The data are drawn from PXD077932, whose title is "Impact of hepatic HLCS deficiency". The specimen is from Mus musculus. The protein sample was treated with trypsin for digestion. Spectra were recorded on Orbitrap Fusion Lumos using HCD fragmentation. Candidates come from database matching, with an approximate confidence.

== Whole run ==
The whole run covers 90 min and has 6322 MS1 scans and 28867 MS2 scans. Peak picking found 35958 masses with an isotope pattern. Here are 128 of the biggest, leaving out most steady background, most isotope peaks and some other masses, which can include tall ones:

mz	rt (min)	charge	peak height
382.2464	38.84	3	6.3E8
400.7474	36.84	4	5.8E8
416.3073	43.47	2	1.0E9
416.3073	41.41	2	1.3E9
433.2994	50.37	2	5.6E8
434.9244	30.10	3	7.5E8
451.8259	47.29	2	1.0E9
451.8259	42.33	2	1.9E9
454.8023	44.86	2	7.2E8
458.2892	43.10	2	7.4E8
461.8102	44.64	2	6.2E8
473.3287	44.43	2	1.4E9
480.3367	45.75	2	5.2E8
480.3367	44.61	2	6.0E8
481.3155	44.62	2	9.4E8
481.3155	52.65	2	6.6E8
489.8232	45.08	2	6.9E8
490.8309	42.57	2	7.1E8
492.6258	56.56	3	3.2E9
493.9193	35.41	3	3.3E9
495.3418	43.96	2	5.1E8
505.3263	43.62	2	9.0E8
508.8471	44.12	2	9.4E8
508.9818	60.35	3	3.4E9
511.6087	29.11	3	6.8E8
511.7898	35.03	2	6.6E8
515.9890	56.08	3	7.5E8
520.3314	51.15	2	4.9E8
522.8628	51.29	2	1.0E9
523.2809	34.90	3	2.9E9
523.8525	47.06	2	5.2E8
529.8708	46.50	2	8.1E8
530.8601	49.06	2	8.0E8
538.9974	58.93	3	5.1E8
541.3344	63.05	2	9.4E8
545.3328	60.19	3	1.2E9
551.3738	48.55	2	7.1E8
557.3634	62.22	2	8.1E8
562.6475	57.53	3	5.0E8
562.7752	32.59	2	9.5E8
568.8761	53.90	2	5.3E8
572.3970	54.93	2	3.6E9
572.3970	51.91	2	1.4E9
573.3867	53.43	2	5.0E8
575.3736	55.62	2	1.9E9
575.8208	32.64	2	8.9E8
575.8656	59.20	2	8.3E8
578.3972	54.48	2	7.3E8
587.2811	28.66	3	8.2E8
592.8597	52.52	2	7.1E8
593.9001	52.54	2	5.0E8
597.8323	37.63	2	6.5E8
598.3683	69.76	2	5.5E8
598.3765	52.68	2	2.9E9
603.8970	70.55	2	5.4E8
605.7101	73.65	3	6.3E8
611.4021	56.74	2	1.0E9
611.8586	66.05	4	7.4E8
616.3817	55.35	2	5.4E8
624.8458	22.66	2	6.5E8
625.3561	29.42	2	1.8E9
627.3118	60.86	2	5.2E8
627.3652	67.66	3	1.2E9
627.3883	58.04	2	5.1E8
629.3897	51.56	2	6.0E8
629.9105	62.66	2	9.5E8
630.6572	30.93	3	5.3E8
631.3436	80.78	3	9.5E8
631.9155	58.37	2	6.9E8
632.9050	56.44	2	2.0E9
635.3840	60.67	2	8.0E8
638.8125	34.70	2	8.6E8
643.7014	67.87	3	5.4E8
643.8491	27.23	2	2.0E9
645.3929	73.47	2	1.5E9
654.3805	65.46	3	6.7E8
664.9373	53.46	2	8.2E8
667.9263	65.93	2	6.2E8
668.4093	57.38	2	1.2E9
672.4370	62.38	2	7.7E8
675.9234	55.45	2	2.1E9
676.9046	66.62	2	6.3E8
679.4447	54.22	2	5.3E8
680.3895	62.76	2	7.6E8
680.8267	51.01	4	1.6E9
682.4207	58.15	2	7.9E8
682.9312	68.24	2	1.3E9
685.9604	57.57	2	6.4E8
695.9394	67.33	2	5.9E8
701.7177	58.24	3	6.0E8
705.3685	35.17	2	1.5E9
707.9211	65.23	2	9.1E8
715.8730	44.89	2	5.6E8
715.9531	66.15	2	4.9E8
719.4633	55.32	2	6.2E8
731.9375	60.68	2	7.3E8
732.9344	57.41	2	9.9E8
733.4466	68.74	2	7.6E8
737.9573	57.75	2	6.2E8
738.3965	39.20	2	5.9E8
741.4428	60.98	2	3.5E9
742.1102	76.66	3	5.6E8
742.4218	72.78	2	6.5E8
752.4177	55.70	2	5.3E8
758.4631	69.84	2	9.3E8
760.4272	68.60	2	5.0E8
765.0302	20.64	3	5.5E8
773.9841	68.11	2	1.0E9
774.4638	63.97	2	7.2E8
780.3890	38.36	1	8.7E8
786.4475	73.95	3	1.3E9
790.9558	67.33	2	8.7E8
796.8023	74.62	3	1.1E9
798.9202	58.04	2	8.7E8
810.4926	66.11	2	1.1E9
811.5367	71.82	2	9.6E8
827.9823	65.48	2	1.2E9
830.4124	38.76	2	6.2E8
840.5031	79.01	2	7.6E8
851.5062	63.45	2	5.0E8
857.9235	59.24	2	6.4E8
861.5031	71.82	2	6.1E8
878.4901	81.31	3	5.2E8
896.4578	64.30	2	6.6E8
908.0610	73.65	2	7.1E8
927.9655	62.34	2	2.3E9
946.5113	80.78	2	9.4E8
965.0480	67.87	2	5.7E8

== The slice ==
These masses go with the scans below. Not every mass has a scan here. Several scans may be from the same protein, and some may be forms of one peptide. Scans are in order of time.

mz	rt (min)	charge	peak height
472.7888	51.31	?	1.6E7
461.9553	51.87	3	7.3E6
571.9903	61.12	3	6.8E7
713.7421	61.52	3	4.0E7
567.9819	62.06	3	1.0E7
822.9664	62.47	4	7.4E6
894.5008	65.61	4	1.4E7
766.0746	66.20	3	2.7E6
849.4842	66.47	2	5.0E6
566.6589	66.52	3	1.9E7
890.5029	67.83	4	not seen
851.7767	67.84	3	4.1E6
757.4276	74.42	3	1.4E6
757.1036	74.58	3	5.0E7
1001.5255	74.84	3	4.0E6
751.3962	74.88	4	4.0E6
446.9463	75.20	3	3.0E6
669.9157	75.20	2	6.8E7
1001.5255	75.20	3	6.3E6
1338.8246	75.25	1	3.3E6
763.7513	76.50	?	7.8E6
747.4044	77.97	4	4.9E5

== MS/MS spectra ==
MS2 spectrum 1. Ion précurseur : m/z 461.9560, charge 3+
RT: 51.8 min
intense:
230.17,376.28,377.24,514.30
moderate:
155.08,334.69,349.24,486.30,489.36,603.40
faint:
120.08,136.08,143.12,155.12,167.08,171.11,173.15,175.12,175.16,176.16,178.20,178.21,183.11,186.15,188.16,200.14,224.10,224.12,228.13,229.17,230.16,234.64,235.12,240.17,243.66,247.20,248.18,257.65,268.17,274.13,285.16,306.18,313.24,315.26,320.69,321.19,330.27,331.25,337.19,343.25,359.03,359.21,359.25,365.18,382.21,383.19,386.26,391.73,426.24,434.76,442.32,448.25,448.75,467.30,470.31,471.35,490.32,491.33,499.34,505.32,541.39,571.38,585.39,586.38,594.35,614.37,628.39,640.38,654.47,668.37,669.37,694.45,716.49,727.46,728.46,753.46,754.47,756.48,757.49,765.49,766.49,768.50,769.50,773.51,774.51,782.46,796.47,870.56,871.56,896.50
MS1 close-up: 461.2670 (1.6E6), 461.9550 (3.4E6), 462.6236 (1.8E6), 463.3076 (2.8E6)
Putative peptide: (tmt)-FHPGINLK(tmt) 99%
Identified fragments: b2 (514.30); intact tag (230.17); b1 (377.24); y1 (376.28); a2 (486.30); y3 (603.40); y2 (489.36); int(PG) (155.08); a1 (349.24); b4^2+ (334.69); y5 (773.51); b2^2+ (257.65); y3-NH3 (586.38); y4 (716.49); b4 (668.37); int(PGIN) (382.21); immonium F (120.08); int(GI-CO) (143.12); int(IN-CO) (200.14); b3^2+ (306.18); int(PGI) (268.17); int(IN) (228.13); y5-NH3 (756.48); y2-H2O (471.35); y1-NH3 (359.25); y6 (870.56); int(GIN) (285.16); int(GI) (171.11); int(HP) (235.12); b6^2+ (448.25); y3-H2O (585.39); a4 (640.38)

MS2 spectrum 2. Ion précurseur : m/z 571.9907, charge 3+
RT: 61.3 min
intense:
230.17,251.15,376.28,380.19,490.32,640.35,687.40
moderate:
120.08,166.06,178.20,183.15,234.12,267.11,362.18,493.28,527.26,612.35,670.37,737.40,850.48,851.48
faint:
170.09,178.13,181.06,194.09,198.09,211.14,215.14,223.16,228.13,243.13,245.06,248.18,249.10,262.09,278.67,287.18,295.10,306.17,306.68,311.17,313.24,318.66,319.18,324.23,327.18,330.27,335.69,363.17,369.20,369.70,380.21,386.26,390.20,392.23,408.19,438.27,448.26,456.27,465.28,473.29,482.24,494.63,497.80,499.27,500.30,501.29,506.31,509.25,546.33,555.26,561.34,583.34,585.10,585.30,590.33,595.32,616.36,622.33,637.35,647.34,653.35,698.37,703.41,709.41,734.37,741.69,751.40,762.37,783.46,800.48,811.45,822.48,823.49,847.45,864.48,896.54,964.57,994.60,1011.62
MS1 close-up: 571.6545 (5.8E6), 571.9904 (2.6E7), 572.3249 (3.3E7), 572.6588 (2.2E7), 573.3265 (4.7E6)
Putative peptide: IHELFPLLNM(ox)NK(tmt) 99%
Identified fragments: b5 (640.35); b3 (380.19); y2 (490.32); intact tag (230.17); y1 (376.28); b2 (251.15); y4-CH4SO (687.40); b4 (493.28); int(HELF) (527.26); a5 (612.35); b7 M+1 (851.48); int(HE) (267.11); b7 (850.48); immonium F (120.08); b3-H2O (362.18); int(PL-CO) (183.15); b6 (737.40); y4 (751.40); y3 (637.35); y5-CH4SO (800.48); int(PL) (211.14); y2-NH3 (473.29); a2 (223.16); y4-NH3 (734.37); int(PLL) (324.23); y3-CH4SO^2+ (287.18); int(LN) (228.13); int(EL) (243.13); a6 (709.41); int(NM(ox)) (262.09); a7 M+1 (823.49); a7 (822.48); a4 (465.28); int(EL-CO) (215.14); b6^2+ (369.20); y5-NH3 (847.45); int(HE-H2O) (249.10); y5 (864.48); int(PLLN) (438.27); b5-H2O (622.33); y3^2+ (319.18); int(ELF) (390.20); int(PLLNM(ox)) (585.30)

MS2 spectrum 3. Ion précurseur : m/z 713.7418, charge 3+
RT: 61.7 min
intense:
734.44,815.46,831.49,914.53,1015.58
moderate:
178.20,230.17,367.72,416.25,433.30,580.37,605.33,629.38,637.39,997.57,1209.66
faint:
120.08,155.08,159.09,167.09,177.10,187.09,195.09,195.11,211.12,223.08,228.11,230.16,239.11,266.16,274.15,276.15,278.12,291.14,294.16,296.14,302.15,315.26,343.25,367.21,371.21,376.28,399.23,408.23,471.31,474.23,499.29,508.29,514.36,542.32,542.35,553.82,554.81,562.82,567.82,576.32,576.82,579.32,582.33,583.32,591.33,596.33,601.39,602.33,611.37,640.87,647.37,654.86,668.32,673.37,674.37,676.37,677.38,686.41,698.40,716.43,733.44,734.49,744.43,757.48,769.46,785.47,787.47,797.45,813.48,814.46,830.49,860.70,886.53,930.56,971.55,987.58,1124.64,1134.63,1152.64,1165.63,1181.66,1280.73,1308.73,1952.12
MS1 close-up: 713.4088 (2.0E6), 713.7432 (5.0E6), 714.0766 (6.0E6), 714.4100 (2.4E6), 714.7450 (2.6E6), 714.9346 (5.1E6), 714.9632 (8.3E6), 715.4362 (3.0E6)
Putative peptide: (tmt)-LQASWVTHGVPPGFGK(tmt) 99%
Identified fragments: y6 (831.49); y5 (734.44); b7 (1015.58); b5 (815.46); b6 (914.53); y4 (637.39); y6^2+ (416.25); b9^2+ (605.33); b4 (629.38); y5^2+ (367.72); b7-H2O (997.57); y2 (433.30); intact tag (230.17); y3 (580.37); b9 (1209.66); b3 (542.35); b5-H2O (797.45); a5 (787.47); b2 (471.31); int(HG) (195.09); int(THG) (296.14); y1 (376.28); b8^2+ (576.82); b1 (343.25); b8-H2O^2+ (567.82); a10 (1280.73); y9^2+ (562.82); b4-H2O (611.37); immonium W (159.09); int(TH) (239.11); y8 (987.58); a6 (886.53); b8 (1152.64); int(PG) (155.08); y9 (1124.64); b9-H2O^2+ (596.33); int(SWVT) (474.23); b10 (1308.73); y7 (930.56); int(HG-CO) (167.09); y6-NH3 (814.46); immonium F (120.08); int(HGV) (294.16); int(TH-CO) (211.12); a3 (514.36); a1 (315.26); a4 (601.39); b8-H2O (1134.63); a9 (1181.66); int(THG-H2O) (278.12); int(PGF) (302.15); int(PP) (195.11); b10^2+ (654.86)

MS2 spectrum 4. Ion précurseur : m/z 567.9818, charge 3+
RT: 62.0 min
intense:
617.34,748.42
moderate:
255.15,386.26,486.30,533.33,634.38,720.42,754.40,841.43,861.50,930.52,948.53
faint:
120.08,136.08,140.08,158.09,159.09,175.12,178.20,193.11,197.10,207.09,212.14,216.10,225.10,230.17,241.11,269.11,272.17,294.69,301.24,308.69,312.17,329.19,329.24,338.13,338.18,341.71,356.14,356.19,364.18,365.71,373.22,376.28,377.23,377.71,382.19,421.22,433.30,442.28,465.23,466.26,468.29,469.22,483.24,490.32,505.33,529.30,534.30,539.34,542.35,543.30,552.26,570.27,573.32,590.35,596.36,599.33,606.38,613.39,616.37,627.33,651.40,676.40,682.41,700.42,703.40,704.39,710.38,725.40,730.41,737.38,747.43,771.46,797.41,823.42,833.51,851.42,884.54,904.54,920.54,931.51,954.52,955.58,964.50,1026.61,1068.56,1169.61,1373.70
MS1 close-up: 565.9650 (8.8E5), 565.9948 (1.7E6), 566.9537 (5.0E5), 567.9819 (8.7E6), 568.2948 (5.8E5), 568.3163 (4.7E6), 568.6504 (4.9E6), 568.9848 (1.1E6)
Putative peptide: (tmt)-VGFTNISHMLTPR 99%
Identified fragments: b5 (748.42); y5 (617.34); y7 (841.43); y6 (754.40); b3 (533.33); b4 (634.38); y4 (486.30); b7 (948.53); b2 (386.26); b6 (861.50); y2-NH3 (255.15); a5 (720.42); b7-H2O (930.52); b4-H2O (616.37); intact tag (230.17); a3 (505.33); int(SH) (225.10); y2 (272.17); a6 (833.51); b1 (329.24); y6^2+ (377.71); int(SHM) (356.14); int(HM) (269.11); immonium F (120.08); y3 (373.22); a4 (606.38); b5-H2O (730.41); y7-H2O (823.42); y1 (175.12); y8 (954.52); y4-H2O (468.29); a1 (301.24); b8-H2O^2+ (534.30); a7 (920.54); y9 (1068.56); int(SH-CO) (197.10); b8^2+ (543.30); b7-NH3 (931.51); int(ISHM) (469.22); y3-NH3 (356.19); y5-H2O (599.33); int(TN) (216.10); y10 (1169.61); y6-NH3 (737.38); y7^2+ (421.22); int(HMLT) (483.24); int(SH-H2O) (207.09); int(ISH) (338.18); int(HM-CO) (241.11); int(HML) (382.19); int(SHM-H2O) (338.13); y1-NH3 (158.09); y12 (1373.70)

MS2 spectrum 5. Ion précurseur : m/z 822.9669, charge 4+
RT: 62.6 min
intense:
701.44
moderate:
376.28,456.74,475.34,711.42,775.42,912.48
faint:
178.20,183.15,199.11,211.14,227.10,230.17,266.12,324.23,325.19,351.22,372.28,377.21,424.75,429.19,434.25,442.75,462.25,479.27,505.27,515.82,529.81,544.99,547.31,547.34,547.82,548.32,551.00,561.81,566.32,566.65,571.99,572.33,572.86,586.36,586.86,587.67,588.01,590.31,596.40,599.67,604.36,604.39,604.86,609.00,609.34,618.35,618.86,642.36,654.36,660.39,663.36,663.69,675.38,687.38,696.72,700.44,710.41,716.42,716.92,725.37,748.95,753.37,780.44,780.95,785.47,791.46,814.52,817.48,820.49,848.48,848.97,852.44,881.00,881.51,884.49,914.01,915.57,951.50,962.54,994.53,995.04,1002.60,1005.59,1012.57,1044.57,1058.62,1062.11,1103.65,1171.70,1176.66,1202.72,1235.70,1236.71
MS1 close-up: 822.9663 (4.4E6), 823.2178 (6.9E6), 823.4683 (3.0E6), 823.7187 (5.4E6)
Putative peptide: (tmt)-M(ox)IGLDHPLIPVQHQYVVTSTIPEVK(tmt) 99%
Identified fragments: y4 (701.44); y2 (475.34); b5-CH4SO (711.42); b5 (775.42); y1 (376.28); b6 (912.48); b6^2+ (456.74); b9^2+ M+1 (618.86); y3 (604.39); b14^3+ M+1 (609.34); b6-CH4SO (848.48); b9^2+ (618.35); b8^2+ (561.81); intact tag (230.17); b12^2+ M+1 (780.95); b15^3+ M+1 (663.69); b14^3+ (609.00); int(PL) (211.14); y4^2+ (351.22); int(PVQHQ) (590.31); int(PVQHQY) (753.37); b12^2+ (780.44); b9-CH4SO (1171.70); b9 M+1 (1236.71); int(PE) (227.10); y5 (814.52); b9 (1235.70); int(QH) (266.12); y8 (1103.65); int(PL-CO) (183.15); int(PVQ) (325.19); b15^3+ (663.36); b13^3+ M+1 (566.65); y7 (1002.60); int(PE-CO) (199.11); b13^2+ (848.97); b11^2+ M+1 (716.92); b11^2+ (716.42); y6 (915.57); b15^2+ M+1 (995.04); b13^3+ (566.32); y9 (1202.72); a6 (884.49); b7^2+ (505.27); int(HQY) (429.19); int(PLI) (324.23); int(PVQH) (462.25); b8-CH4SO (1058.62); b1 (377.21); b4 (660.39); b4-CH4SO (596.40); b15^2+ (994.53); b3 (547.31)

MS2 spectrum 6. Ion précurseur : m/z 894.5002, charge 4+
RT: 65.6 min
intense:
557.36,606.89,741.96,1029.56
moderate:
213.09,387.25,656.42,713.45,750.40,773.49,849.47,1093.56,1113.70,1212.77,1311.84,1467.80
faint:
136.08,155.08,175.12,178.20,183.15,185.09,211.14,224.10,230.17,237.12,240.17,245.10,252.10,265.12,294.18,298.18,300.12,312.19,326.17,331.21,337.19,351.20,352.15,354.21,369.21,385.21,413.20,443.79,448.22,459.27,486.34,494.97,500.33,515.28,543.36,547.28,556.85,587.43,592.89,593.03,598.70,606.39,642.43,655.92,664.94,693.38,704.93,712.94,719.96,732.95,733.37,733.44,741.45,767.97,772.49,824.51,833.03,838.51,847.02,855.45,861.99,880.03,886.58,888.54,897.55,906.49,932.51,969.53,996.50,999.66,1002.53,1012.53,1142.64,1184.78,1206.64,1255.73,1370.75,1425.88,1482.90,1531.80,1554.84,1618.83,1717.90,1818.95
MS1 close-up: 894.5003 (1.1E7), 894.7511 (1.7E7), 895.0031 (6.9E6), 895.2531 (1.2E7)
Putative peptide: (tmt)-K(tmt)ADIINVVNGPITYSPDILPM(ox)VGPHQGVR 99%
Identified fragments: y10-CH4SO (1029.56); b6^2+ (557.36); b7^2+ (606.89); b10^2+ (741.96); b8^2+ (656.42); y10 (1093.56); b9^2+ (713.45); y14-CH4SO (1467.80); y7 (750.40); b3^2+ (387.25); b6 (1113.70); b3 (773.49); int(PD) (213.09); b7 (1212.77); b8 (1311.84); y8 (849.47); b13-H2O^2+ (888.54); b5^2+ (500.33); y11-CH4SO (1142.64); y10^2+ (547.28); b5 (999.66); int(PDI) (326.17); y6 (693.38); b9 (1425.88); int(SPD) (300.12); b4 (886.58); y15-CH4SO (1554.84); y10-CH4SO^2+ (515.28); int(PI-CO) (183.15); b4^2+ (443.79); y14 (1531.80); immonium Y (136.08); b12^2+ (847.02); int(PIT-H2O) (294.18); y12-CH4SO (1255.73); b10-NH3^2+ (733.44); b10 (1482.90); y9-CH4SO (932.51); y11 (1206.64); int(PM(ox)) (245.10); b10-H2O^2+ (732.95); b12-NH3^2+ (838.51); a7 (1184.78); y13-CH4SO (1370.75); int(PIT) (312.19); int(TY-CO) (237.12); y3 (331.21); intact tag (230.17); b1 (587.43); y4 (459.27); int(SP) (185.09); y16-CH4SO (1717.90); y9 (996.50); int(GP) (155.08); int(TYS) (352.15); y1 (175.12); b13^2+ (897.55); int(GPIT) (369.21); int(PI) (211.14); y15 (1618.83); int(TY) (265.12); b9-NH3^2+ (704.93); int(SPDI) (413.20); y17-CH4SO (1818.95); y7-NH3 (733.37)

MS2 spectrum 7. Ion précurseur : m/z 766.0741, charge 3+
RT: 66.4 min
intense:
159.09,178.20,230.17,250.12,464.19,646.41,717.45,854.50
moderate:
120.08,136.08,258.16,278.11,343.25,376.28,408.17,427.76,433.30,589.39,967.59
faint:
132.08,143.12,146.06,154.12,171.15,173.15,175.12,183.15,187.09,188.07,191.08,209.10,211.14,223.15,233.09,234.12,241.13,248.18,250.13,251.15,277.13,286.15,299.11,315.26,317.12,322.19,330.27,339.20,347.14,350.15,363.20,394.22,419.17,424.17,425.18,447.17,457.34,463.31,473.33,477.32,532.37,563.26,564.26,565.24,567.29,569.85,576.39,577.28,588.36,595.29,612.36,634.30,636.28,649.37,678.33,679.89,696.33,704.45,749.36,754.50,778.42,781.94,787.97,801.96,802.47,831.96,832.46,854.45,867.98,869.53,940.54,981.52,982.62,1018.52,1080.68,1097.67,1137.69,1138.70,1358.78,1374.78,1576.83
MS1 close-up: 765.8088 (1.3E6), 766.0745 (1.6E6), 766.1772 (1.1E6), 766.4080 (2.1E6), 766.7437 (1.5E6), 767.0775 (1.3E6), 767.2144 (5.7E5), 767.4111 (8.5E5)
Putative peptide: NYWVATGFGYGIIHAGGVGK(tmt) 99%
Identified fragments: y5 (646.41); y6 (717.45); immonium W (159.09); a2 (250.12); y7 (854.50); intact tag (230.17); b3 (464.19); y1 (376.28); y2 (433.30); immonium Y (136.08); b2 (278.11); y8 (967.59); immonium F (120.08); int(WV-CO) (258.16); y4 (589.39); y7^2+ (427.76); int(IH) (251.15); y10 M+1 (1138.70); int(HA) (209.10); y10 (1137.69); int(WV) (286.15); b3-NH3 (447.17); y3 (532.37); int(YW) (350.15); int(IHA) (322.19); y9 (1080.68); y15^2+ (831.96); int(GFGY) (425.18); int(IH-CO) (223.15); b5 (634.30); b4 (563.26)

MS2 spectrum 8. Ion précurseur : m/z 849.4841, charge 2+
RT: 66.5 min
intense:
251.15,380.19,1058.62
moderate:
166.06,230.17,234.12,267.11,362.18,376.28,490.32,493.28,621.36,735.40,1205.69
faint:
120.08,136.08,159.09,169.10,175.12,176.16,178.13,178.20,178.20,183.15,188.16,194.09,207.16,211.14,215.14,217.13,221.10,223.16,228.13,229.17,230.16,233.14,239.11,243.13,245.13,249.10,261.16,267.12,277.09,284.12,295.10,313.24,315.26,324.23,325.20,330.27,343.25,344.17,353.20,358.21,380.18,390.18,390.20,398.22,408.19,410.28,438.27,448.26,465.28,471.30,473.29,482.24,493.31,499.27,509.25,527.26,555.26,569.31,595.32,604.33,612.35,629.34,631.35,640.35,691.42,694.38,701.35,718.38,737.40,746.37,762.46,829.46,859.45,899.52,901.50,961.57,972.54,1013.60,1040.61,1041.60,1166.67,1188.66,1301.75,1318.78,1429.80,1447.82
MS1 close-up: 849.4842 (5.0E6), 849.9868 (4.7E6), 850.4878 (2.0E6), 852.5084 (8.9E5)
Against scan 2, the neutral mass is about 16.00 Da lighter. Recurring here: that scan's b2, b3, b4, b5, b6, y1 and y2. Moved by the same mass: that scan's y3 to 621.36, y4 to 735.40.
Putative peptide: IHELFPLLNMNK(tmt) 99%
Identified fragments: b3 (380.19); y7 (1058.62); b2 (251.15); intact tag (230.17); y4 (735.40); b3-H2O (362.18); y1 (376.28); y2 (490.32); y8 (1205.69); y3 (621.36); int(HE) (267.11); b4 (493.28); y7-NH3 (1041.60); int(HELF) (527.26); y6 (961.57); a2 (223.16); y9 (1318.78); int(PL) (211.14); y10 (1447.82); int(PL-CO) (183.15); b5 (640.35); a5 (612.35); y4-NH3 (718.38); immonium F (120.08); int(HE-H2O) (249.10); int(PLLN) (438.27); int(HE-CO) (239.11); a4 (465.28); y2-NH3 (473.29); y8-NH3 (1188.66); int(EL) (243.13); int(PLL) (324.23); int(LFP) (358.21); int(EL-CO) (215.14); int(ELF) (390.20); int(PLLNM) (569.31); y9-NH3 (1301.75); int(FP) (245.13); int(LFPL) (471.30); int(FP-CO) (217.13); b6 (737.40); int(LF) (261.16); y10-H2O (1429.80); b2-H2O (233.14); int(LN) (228.13); y3-NH3 (604.33)

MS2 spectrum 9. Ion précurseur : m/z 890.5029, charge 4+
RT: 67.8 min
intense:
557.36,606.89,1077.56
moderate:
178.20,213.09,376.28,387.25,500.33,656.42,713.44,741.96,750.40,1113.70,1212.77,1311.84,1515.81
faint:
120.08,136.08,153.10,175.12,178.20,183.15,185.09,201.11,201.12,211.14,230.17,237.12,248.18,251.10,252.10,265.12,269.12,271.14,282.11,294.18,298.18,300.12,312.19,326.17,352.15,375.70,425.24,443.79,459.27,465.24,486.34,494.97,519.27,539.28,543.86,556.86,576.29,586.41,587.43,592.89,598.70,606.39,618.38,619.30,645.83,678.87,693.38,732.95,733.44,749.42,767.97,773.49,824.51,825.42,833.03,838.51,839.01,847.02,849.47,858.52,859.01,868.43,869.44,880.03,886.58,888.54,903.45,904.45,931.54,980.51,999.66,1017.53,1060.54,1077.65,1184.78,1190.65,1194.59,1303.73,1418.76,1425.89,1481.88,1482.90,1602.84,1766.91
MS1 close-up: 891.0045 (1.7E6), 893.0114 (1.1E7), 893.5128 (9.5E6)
Relative to scan 6, the neutral mass is about 15.99 Da lighter. The peaks in common include that scan's b10, b10^2+, b12^2+, y1, y4, y6, y7 and y8. Moved by the same mass, divided by the ion's charge: scan 6's y9 to 980.51, y10 to 1077.56, y10^2+ to 539.28, y11 to 1190.65, y14 to 1515.81.
Putative peptide: (tmt)-K(tmt)ADIINVVNGPITYSPDILPMVGPHQGVR 99%
Identified fragments: y10 (1077.56); b6^2+ (557.36); b7^2+ (606.89); b10^2+ (741.96); b8^2+ (656.42); y14 (1515.81); b9^2+ (713.44); int(PD) (213.09); y7 (750.40); b3^2+ (387.25); b6 (1113.70); b5^2+ (500.33); b8 (1311.84); b7 (1212.77); y11 (1190.65); intact tag (230.17); immonium Y (136.08); int(PDI) (326.17); b3 (773.49); y8 (849.47); y12 (1303.73); y10-NH3 (1060.54); b13-H2O^2+ (888.54); y15 (1602.84); b10-NH3^2+ (733.44); int(PI-CO) (183.15); y9 (980.51); b9 (1425.89); int(SPD) (300.12); y6 (693.38); b4 (886.58); b5 (999.66); b12^2+ (847.02); b4^2+ (443.79); b10 (1482.90); int(PIT-H2O) (294.18); y10^2+ (539.28); int(PIT) (312.19); b10-H2O^2+ (732.95); y13 (1418.76); y8^2+ (425.24); y4 (459.27); b12-NH3^2+ M+1 (839.01); a7 (1184.78); b12-NH3^2+ (838.51); int(TY-CO) (237.12); int(SP) (185.09); b1 (587.43); int(NGP) (269.12); y1 (175.12); int(PI) (211.14); int(SPD-H2O) (282.11); y7^2+ (375.70); int(PMVGPH) (619.30); int(YS) (251.10); int(TY) (265.12); int(TYS) (352.15); int(PHQGV) (519.27); int(VNG) (271.14)

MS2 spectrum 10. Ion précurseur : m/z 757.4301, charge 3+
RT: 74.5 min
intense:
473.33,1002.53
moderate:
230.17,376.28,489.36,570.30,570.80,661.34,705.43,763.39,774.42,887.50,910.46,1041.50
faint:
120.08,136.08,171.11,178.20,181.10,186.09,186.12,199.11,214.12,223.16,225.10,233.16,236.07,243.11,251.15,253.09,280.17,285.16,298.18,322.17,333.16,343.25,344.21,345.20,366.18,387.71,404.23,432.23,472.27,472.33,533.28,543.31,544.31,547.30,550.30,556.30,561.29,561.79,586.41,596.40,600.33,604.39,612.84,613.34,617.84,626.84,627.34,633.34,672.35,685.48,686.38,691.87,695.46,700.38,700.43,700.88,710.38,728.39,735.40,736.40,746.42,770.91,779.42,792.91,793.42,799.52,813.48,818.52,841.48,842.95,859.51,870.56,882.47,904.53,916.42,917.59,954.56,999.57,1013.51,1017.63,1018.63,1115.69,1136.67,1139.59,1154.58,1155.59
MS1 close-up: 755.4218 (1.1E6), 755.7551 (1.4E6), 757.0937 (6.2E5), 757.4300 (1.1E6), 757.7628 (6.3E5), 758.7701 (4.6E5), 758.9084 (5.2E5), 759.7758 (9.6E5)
Putative peptide: (tmt)-DSTQLLDHLFANVIPK(tmt) via the M+1 peak 60%; or something unlisted 40%
Identified fragments: y2 (473.33); b7 (1002.53); y1 (376.28); b8^2+ M+1 (570.80); b8^2+ (570.30); b4 (661.34); b5 (774.42); intact tag (230.17); b6 (887.50); y3 (586.41); b9^2+ M+1 (627.34); immonium F (120.08); b9^2+ (626.84); b12^2+ M+1 (793.42); b10^2+ M+1 (700.88); y7 M+1 (1018.63); int(DH-CO) (225.10); b10^2+ (700.38); y7 (1017.63); y5 (799.52); y6 (870.56); b3 (533.28); int(FAN) (333.16); a5 (746.42); b2 (432.23); b1 (345.20); a2 (404.23); b8 (1139.59); int(DH) (253.09); a4 (633.34); int(LDH) (366.18); b12^2+ (792.91); int(HL-CO) (223.16); int(AN) (186.09); y4 (685.48); int(HL) (251.15); int(ANV) (285.16); b8-H2O^2+ M+1 (561.79); a6 (859.51); int(NV-CO) (186.12); int(NV) (214.12); b8-H2O^2+ (561.29); b9-H2O^2+ (617.84)

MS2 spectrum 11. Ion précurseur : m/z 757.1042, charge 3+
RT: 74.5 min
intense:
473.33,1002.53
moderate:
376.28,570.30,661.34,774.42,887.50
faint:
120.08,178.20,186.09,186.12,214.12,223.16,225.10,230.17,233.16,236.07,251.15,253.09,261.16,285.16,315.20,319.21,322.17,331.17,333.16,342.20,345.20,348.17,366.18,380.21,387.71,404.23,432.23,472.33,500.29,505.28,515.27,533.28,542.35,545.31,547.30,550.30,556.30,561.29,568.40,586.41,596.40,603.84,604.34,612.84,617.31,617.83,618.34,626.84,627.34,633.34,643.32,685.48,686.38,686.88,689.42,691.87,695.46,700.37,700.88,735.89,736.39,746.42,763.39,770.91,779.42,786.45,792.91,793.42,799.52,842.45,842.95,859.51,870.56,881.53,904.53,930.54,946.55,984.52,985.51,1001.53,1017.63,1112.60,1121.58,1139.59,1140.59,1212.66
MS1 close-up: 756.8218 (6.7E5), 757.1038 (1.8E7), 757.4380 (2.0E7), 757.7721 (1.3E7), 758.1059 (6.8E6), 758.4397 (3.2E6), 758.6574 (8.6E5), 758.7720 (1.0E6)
Putative peptide: (tmt)-DSTQLLDHLFANVIPK(tmt) 99%
Identified fragments: y2 (473.33); b7 (1002.53); b4 (661.34); b8^2+ (570.30); b5 (774.42); b6 (887.50); y1 (376.28); y3 (586.41); intact tag (230.17); b9^2+ M+1 (627.34); b9^2+ (626.84); int(DH-CO) (225.10); b10^2+ M+1 (700.88); b3 (533.28); b10^2+ (700.37); y6 (870.56); a5 (746.42); int(DH) (253.09); y5 (799.52); int(FAN) (333.16); y7 (1017.63); b2 (432.23); b1 (345.20); int(LDH) (366.18); y4 (685.48); b8 M+1 (1140.59); b8 (1139.59); b12^2+ (792.91); a4 (633.34); int(ANV) (285.16); int(HL) (251.15); a2 (404.23); int(AN) (186.09); b11^2+ (735.89); int(HL-CO) (223.16); int(NV-CO) (186.12); b8-H2O^2+ (561.29); immonium F (120.08); b4-H2O (643.32); a6 (859.51); b7-NH3 (985.51); b3-H2O (515.27); b13^2+ M+1 (842.95); int(NV) (214.12); y3-H2O (568.40); b13^2+ (842.45); b9-H2O^2+ M+1 (618.34); int(LLD) (342.20); b7-H2O (984.52); a3 (505.28); int(LF-CO) (233.16); b9-H2O^2+ (617.83); b8-H2O (1121.58); int(LF) (261.16)

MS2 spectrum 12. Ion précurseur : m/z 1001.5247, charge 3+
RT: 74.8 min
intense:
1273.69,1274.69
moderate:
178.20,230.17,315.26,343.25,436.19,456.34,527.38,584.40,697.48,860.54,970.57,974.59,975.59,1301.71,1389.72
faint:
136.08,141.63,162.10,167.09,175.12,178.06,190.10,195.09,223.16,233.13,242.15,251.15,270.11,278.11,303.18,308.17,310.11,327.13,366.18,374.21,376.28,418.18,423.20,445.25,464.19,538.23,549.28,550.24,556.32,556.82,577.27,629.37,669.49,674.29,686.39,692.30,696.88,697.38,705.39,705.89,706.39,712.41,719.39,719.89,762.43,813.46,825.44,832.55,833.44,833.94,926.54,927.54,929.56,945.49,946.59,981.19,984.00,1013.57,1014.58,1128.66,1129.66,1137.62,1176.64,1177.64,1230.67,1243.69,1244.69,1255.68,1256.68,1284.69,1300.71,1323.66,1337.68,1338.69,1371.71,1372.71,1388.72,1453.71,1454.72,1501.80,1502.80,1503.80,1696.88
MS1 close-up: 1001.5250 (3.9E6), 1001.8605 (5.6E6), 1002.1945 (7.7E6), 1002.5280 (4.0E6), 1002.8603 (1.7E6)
Putative peptide: (tmt)-ILAGLYNPGDGHIDPYSLTM(ox)ALAAGAR 99%
Identified fragments: y13-CH4SO M+1 (1274.69); y13-CH4SO (1273.69); b7 M+1 (975.59); b5 (697.48); b7 (974.59); b4 (584.40); intact tag (230.17); b6 (860.54); b1 (343.25); b2 (456.34); b3 (527.38); b11 M+1 (1301.71); a1 (315.26); y14-CH4SO (1388.72); int(PGDGH) (464.19); a5 (669.49); b11 (1300.71); immonium Y (136.08); y11-CH4SO M+1 (1014.58); y11-CH4SO (1013.57); y9-CH4SO (813.46); int(PGDG) (327.13); b10 (1243.69); int(PGD) (270.11); a7 (946.59); y1 (175.12); y8-CH4SO (712.41); y10-CH4SO M+1 (927.54); y15-CH4SO (1501.80); y10-CH4SO (926.54); b14^2+ (833.44); int(DGHI) (423.20); a6 (832.55); y7 (629.37); y5 (445.25); y13 (1337.68); int(PGDGHI) (577.27); y12-CH4SO (1176.64); int(HID) (366.18); y4 (374.21); int(DGH) (310.11); int(GHI) (308.17); b9 M+1 (1129.66); y3 (303.18); b9 (1128.66); b12^2+ (719.39); int(LAG) (242.15)

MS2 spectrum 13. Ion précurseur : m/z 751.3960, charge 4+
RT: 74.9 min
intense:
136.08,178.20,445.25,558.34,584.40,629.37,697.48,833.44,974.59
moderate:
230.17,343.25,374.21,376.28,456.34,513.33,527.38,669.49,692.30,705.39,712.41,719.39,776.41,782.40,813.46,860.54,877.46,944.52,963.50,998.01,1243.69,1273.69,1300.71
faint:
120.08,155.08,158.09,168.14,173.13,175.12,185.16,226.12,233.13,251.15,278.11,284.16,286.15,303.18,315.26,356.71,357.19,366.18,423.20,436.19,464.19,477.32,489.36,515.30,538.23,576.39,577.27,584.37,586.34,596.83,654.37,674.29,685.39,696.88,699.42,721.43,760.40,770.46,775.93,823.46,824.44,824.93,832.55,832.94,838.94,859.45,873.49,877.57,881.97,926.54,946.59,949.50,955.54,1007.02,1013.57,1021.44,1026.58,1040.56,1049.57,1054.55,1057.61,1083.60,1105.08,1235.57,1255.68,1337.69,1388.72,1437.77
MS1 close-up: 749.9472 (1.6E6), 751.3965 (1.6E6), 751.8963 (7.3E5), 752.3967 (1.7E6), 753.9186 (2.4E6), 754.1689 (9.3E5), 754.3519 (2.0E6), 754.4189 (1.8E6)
Same neutral mass as scan 12, in a different charge state and at about the same time. Recurring here: scan 12's b12^2+, b14^2+, y1, y3, y4, y5, y7 and y13.
Putative peptide: (tmt)-ILAGLYNPGDGHIDPYSLTM(ox)ALAAGAR 99%
Identified fragments: b5 (697.48); b14^2+ (833.44); b7 (974.59); y7 (629.37); b4 (584.40); y5 (445.25); y6 (558.34); immonium Y (136.08); y8-CH4SO (712.41); b6 (860.54); b17-H2O^2+ (998.01); y9-CH4SO (813.46); intact tag (230.17); b12^2+ (719.39); y13-CH4SO (1273.69); y4 (374.21); b3 (527.38); b11 (1300.71); a5 (669.49); b1 (343.25); b2 (456.34); y8 (776.41); b16^2+ (963.50); b10 (1243.69); y9 (877.46); y1 (175.12); b13^2+ (775.93); y3 (303.18); b17^2+ (1007.02); b19-H2O^2+ (1105.08); int(PGDGH) (464.19); b14-NH3^2+ (824.93); b15^2+ (881.97); y11-CH4SO (1013.57); y14-CH4SO (1388.72); y3-NH3 (286.15); int(PGDGHI) (577.27); b18-H2O^2+ (1054.55); a1 (315.26); y4-NH3 (357.19); int(DGHI) (423.20); y1-NH3 (158.09); int(YN) (278.11); a7 (946.59); y13 (1337.69); a6 (832.55); y10-CH4SO (926.54); int(HI) (251.15); b14-H2O^2+ (824.44); y9-H2O (859.45); b12 (1437.77); int(HID) (366.18); int(PG) (155.08)

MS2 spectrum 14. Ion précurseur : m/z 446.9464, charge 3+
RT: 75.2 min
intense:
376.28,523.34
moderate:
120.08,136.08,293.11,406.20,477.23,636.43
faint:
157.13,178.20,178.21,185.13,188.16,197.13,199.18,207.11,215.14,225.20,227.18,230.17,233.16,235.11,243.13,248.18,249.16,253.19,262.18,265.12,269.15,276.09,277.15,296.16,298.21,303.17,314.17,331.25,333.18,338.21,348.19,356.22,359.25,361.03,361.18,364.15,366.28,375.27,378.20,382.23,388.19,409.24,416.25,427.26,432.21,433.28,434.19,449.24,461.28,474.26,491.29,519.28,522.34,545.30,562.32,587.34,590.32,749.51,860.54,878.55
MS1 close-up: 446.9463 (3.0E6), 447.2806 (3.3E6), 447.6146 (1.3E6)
Putative peptide: IAIYELLFK(tmt) 99%
Identified fragments: y2 (523.34); y1 (376.28); immonium F (120.08); int(YE) (293.11); int(IYE) (406.20); immonium Y (136.08); y3 (636.43); int(AIYE) (477.23); b2 (185.13); intact tag (230.17); b3 (298.21); int(IY-CO) (249.16); a2 (157.13); int(YE-CO) (265.12); int(IY) (277.15); int(AIY) (348.19); int(EL) (243.13); b5 (590.32); y4 (749.51); int(LL) (227.18); int(EL-CO) (215.14); int(LL-CO) (199.18); int(ELL) (356.22); a5 (562.32); int(IYEL) (519.28); int(ELL-H2O) (338.21); a4 (433.28); b4 (461.28); y5 (878.55); int(IYE-H2O) (388.19); y1-NH3 (359.25); y2^2+ (262.18); y5-H2O (860.54)

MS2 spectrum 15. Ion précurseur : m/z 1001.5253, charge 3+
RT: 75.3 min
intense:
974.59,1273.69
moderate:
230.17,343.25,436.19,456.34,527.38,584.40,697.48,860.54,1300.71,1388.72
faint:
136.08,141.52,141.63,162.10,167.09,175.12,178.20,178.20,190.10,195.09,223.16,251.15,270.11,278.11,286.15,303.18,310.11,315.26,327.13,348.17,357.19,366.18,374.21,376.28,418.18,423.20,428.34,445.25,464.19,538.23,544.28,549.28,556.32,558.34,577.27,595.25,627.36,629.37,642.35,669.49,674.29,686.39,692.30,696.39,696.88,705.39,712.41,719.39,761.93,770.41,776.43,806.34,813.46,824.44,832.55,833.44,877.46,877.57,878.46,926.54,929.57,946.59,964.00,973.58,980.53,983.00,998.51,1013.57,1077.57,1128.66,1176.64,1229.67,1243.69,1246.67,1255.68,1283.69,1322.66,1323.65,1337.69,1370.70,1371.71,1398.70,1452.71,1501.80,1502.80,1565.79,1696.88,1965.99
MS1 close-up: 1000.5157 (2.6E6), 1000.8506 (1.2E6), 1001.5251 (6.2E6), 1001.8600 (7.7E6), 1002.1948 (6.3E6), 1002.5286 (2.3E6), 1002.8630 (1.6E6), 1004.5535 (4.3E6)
Same neutral mass as scan 13, at another charge and at about the same time. Recurring here: that scan's y1, y3, y4, y5, y6, y7, y9 and y13.
Putative peptide: (tmt)-ILAGLYNPGDGHIDPYSLTM(ox)ALAAGAR 99%
Identified fragments: y13-CH4SO (1273.69); b7 (974.59); b5 (697.48); y14-CH4SO (1388.72); b6 (860.54); b4 (584.40); intact tag (230.17); b1 (343.25); b2 (456.34); b11 (1300.71); b3 (527.38); y13 (1337.69); b10 (1243.69); y11-CH4SO (1013.57); a5 (669.49); b14^2+ (833.44); a1 (315.26); y15-CH4SO M+1 (1502.80); y15-CH4SO (1501.80); int(PGDGH) (464.19); b12^2+ (719.39); y9-CH4SO (813.46); immonium Y (136.08); a7 (946.59); int(GH) (195.09); y14 (1452.71); y10-CH4SO (926.54); int(GH-CO) (167.09); a6 (832.55); y12-CH4SO (1176.64); int(DGHI) (423.20); int(PGDG) (327.13); y1 (175.12); y7 (629.37); y8-CH4SO (712.41); y5 (445.25); int(PGDGHI) (577.27); int(PGD) (270.11); int(HID) (366.18); y4 (374.21); int(HI-CO) (223.16); b11-NH3 (1283.69); b17-NH3^2+ (998.51); y11 (1077.57); y6 (558.34); b9 (1128.66); int(DGH) (310.11); y3-NH3 (286.15); int(HI) (251.15); b14-H2O^2+ (824.44); y15 (1565.79); int(YN) (278.11); b25-NH3^2+ (1370.70); a2 (428.34); y3 (303.18); y9 M+1 (878.46); y9 (877.46); y4-NH3 (357.19)

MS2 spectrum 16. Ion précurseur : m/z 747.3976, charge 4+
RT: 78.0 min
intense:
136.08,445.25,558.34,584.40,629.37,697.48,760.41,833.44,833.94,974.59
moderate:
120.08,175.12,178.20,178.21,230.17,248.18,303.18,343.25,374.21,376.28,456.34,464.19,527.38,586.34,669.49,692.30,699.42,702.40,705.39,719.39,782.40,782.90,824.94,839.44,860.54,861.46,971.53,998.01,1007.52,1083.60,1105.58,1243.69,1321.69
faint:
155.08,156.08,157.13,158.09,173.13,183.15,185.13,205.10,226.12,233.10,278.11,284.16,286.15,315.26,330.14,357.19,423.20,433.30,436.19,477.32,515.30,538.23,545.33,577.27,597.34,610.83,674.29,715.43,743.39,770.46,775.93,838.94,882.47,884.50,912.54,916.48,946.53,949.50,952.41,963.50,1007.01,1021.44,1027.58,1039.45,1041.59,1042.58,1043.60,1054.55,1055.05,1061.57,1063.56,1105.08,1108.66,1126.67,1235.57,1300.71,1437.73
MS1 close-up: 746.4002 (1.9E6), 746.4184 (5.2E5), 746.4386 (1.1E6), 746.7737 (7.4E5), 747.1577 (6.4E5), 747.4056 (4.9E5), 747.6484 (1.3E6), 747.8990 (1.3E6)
Compared with scan 12, this peptide measures about 15.99 Da lighter. Shared peaks include that scan's b11, b12^2+, b14^2+, y1, y3, y4, y5 and y7. Shifted by that mass: scan 12's y13 to 1321.69.
Putative peptide: (tmt)-ILAGLYNPGDGHIDPYSLTMALAAGAR 99%
Identified fragments: b5 (697.48); y7 (629.37); b14^2+ M+1 (833.94); b14^2+ (833.44); y6 (558.34); y5 (445.25); b7 (974.59); immonium Y (136.08); y8 (760.41); b4 (584.40); b6 (860.54); y9 (861.46); b17-H2O^2+ (998.01); intact tag (230.17); y4 (374.21); b19-NH3^2+ (1105.58); b1 (343.25); b3 (527.38); b12^2+ (719.39); b2 (456.34); y1 (175.12); b14-NH3^2+ (824.94); y3 (303.18); a5 (669.49); y13 (1321.69); b10 (1243.69); int(PGDGH) (464.19); b13^2+ (775.93); b16^2+ (963.50); b19-H2O^2+ (1105.08); b11 (1300.71); a1 (315.26); y1-NH3 (158.09); y4-NH3 (357.19); int(PGDGHI) (577.27); y3-NH3 (286.15); int(LA) (185.13); b18-NH3^2+ (1055.05); b18^2+ (1063.56); int(LA-CO) (157.13); b17^2+ (1007.01); y11 (1061.57); int(DGHI) (423.20); int(YN) (278.11); int(TM-CO) (205.10); int(PG) (155.08); int(TM) (233.10); y8-NH3 (743.39); b18-H2O^2+ (1054.55)

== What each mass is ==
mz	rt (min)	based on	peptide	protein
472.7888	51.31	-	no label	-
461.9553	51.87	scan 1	(tmt)-FHPGINLK(tmt)	Dmgdh
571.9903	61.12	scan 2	IHELFPLLNM(ox)NK(tmt)	Dmgdh
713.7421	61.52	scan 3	(tmt)-LQASWVTHGVPPGFGK(tmt)	Dmgdh
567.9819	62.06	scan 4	(tmt)-VGFTNISHMLTPR	Dmgdh
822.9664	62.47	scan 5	(tmt)-M(ox)IGLDHPLIPVQHQYVVTSTIPEVK(tmt)	Dmgdh
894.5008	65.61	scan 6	(tmt)-K(tmt)ADIINVVNGPITYSPDILPM(ox)VGPHQGVR	Dmgdh
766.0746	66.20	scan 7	NYWVATGFGYGIIHAGGVGK(tmt)	Dmgdh
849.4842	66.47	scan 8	IHELFPLLNMNK(tmt)	Dmgdh
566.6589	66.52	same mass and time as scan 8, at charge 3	IHELFPLLNMNK(tmt)	Dmgdh
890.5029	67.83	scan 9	(tmt)-K(tmt)ADIINVVNGPITYSPDILPMVGPHQGVR	Dmgdh
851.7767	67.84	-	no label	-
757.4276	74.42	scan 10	(tmt)-DSTQLLDHLFANVIPK(tmt) via the M+1 peak (uncertain)	Dmgdh, if the peptide is right
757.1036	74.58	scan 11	(tmt)-DSTQLLDHLFANVIPK(tmt)	Dmgdh
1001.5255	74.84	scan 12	(tmt)-ILAGLYNPGDGHIDPYSLTM(ox)ALAAGAR	Dmgdh
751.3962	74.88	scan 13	(tmt)-ILAGLYNPGDGHIDPYSLTM(ox)ALAAGAR	Dmgdh
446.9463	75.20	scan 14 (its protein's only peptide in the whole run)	IAIYELLFK(tmt)	Rps10 (rests on one peptide)
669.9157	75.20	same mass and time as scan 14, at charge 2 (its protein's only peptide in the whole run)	IAIYELLFK(tmt)	Rps10 (rests on one peptide)
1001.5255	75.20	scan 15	(tmt)-ILAGLYNPGDGHIDPYSLTM(ox)ALAAGAR	Dmgdh
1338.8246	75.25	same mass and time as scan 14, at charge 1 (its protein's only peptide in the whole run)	IAIYELLFK(tmt)	Rps10 (rests on one peptide)
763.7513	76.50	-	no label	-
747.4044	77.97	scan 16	(tmt)-ILAGLYNPGDGHIDPYSLTMALAAGAR	Dmgdh

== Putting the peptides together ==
- Scans 1, 2, 3, 4, 5, 6, 7, 8, 9, 11, 12, 13, 15 and 16: 9 peptides of Dimethylglycine dehydrogenase, mitochondrial (Dmgdh, Q9DBT9). These scans cover residues 92-99, 162-200, 251-275, 313-328, 354-402 and 539-567 of its 869 residues. Scan 10 may belong here too.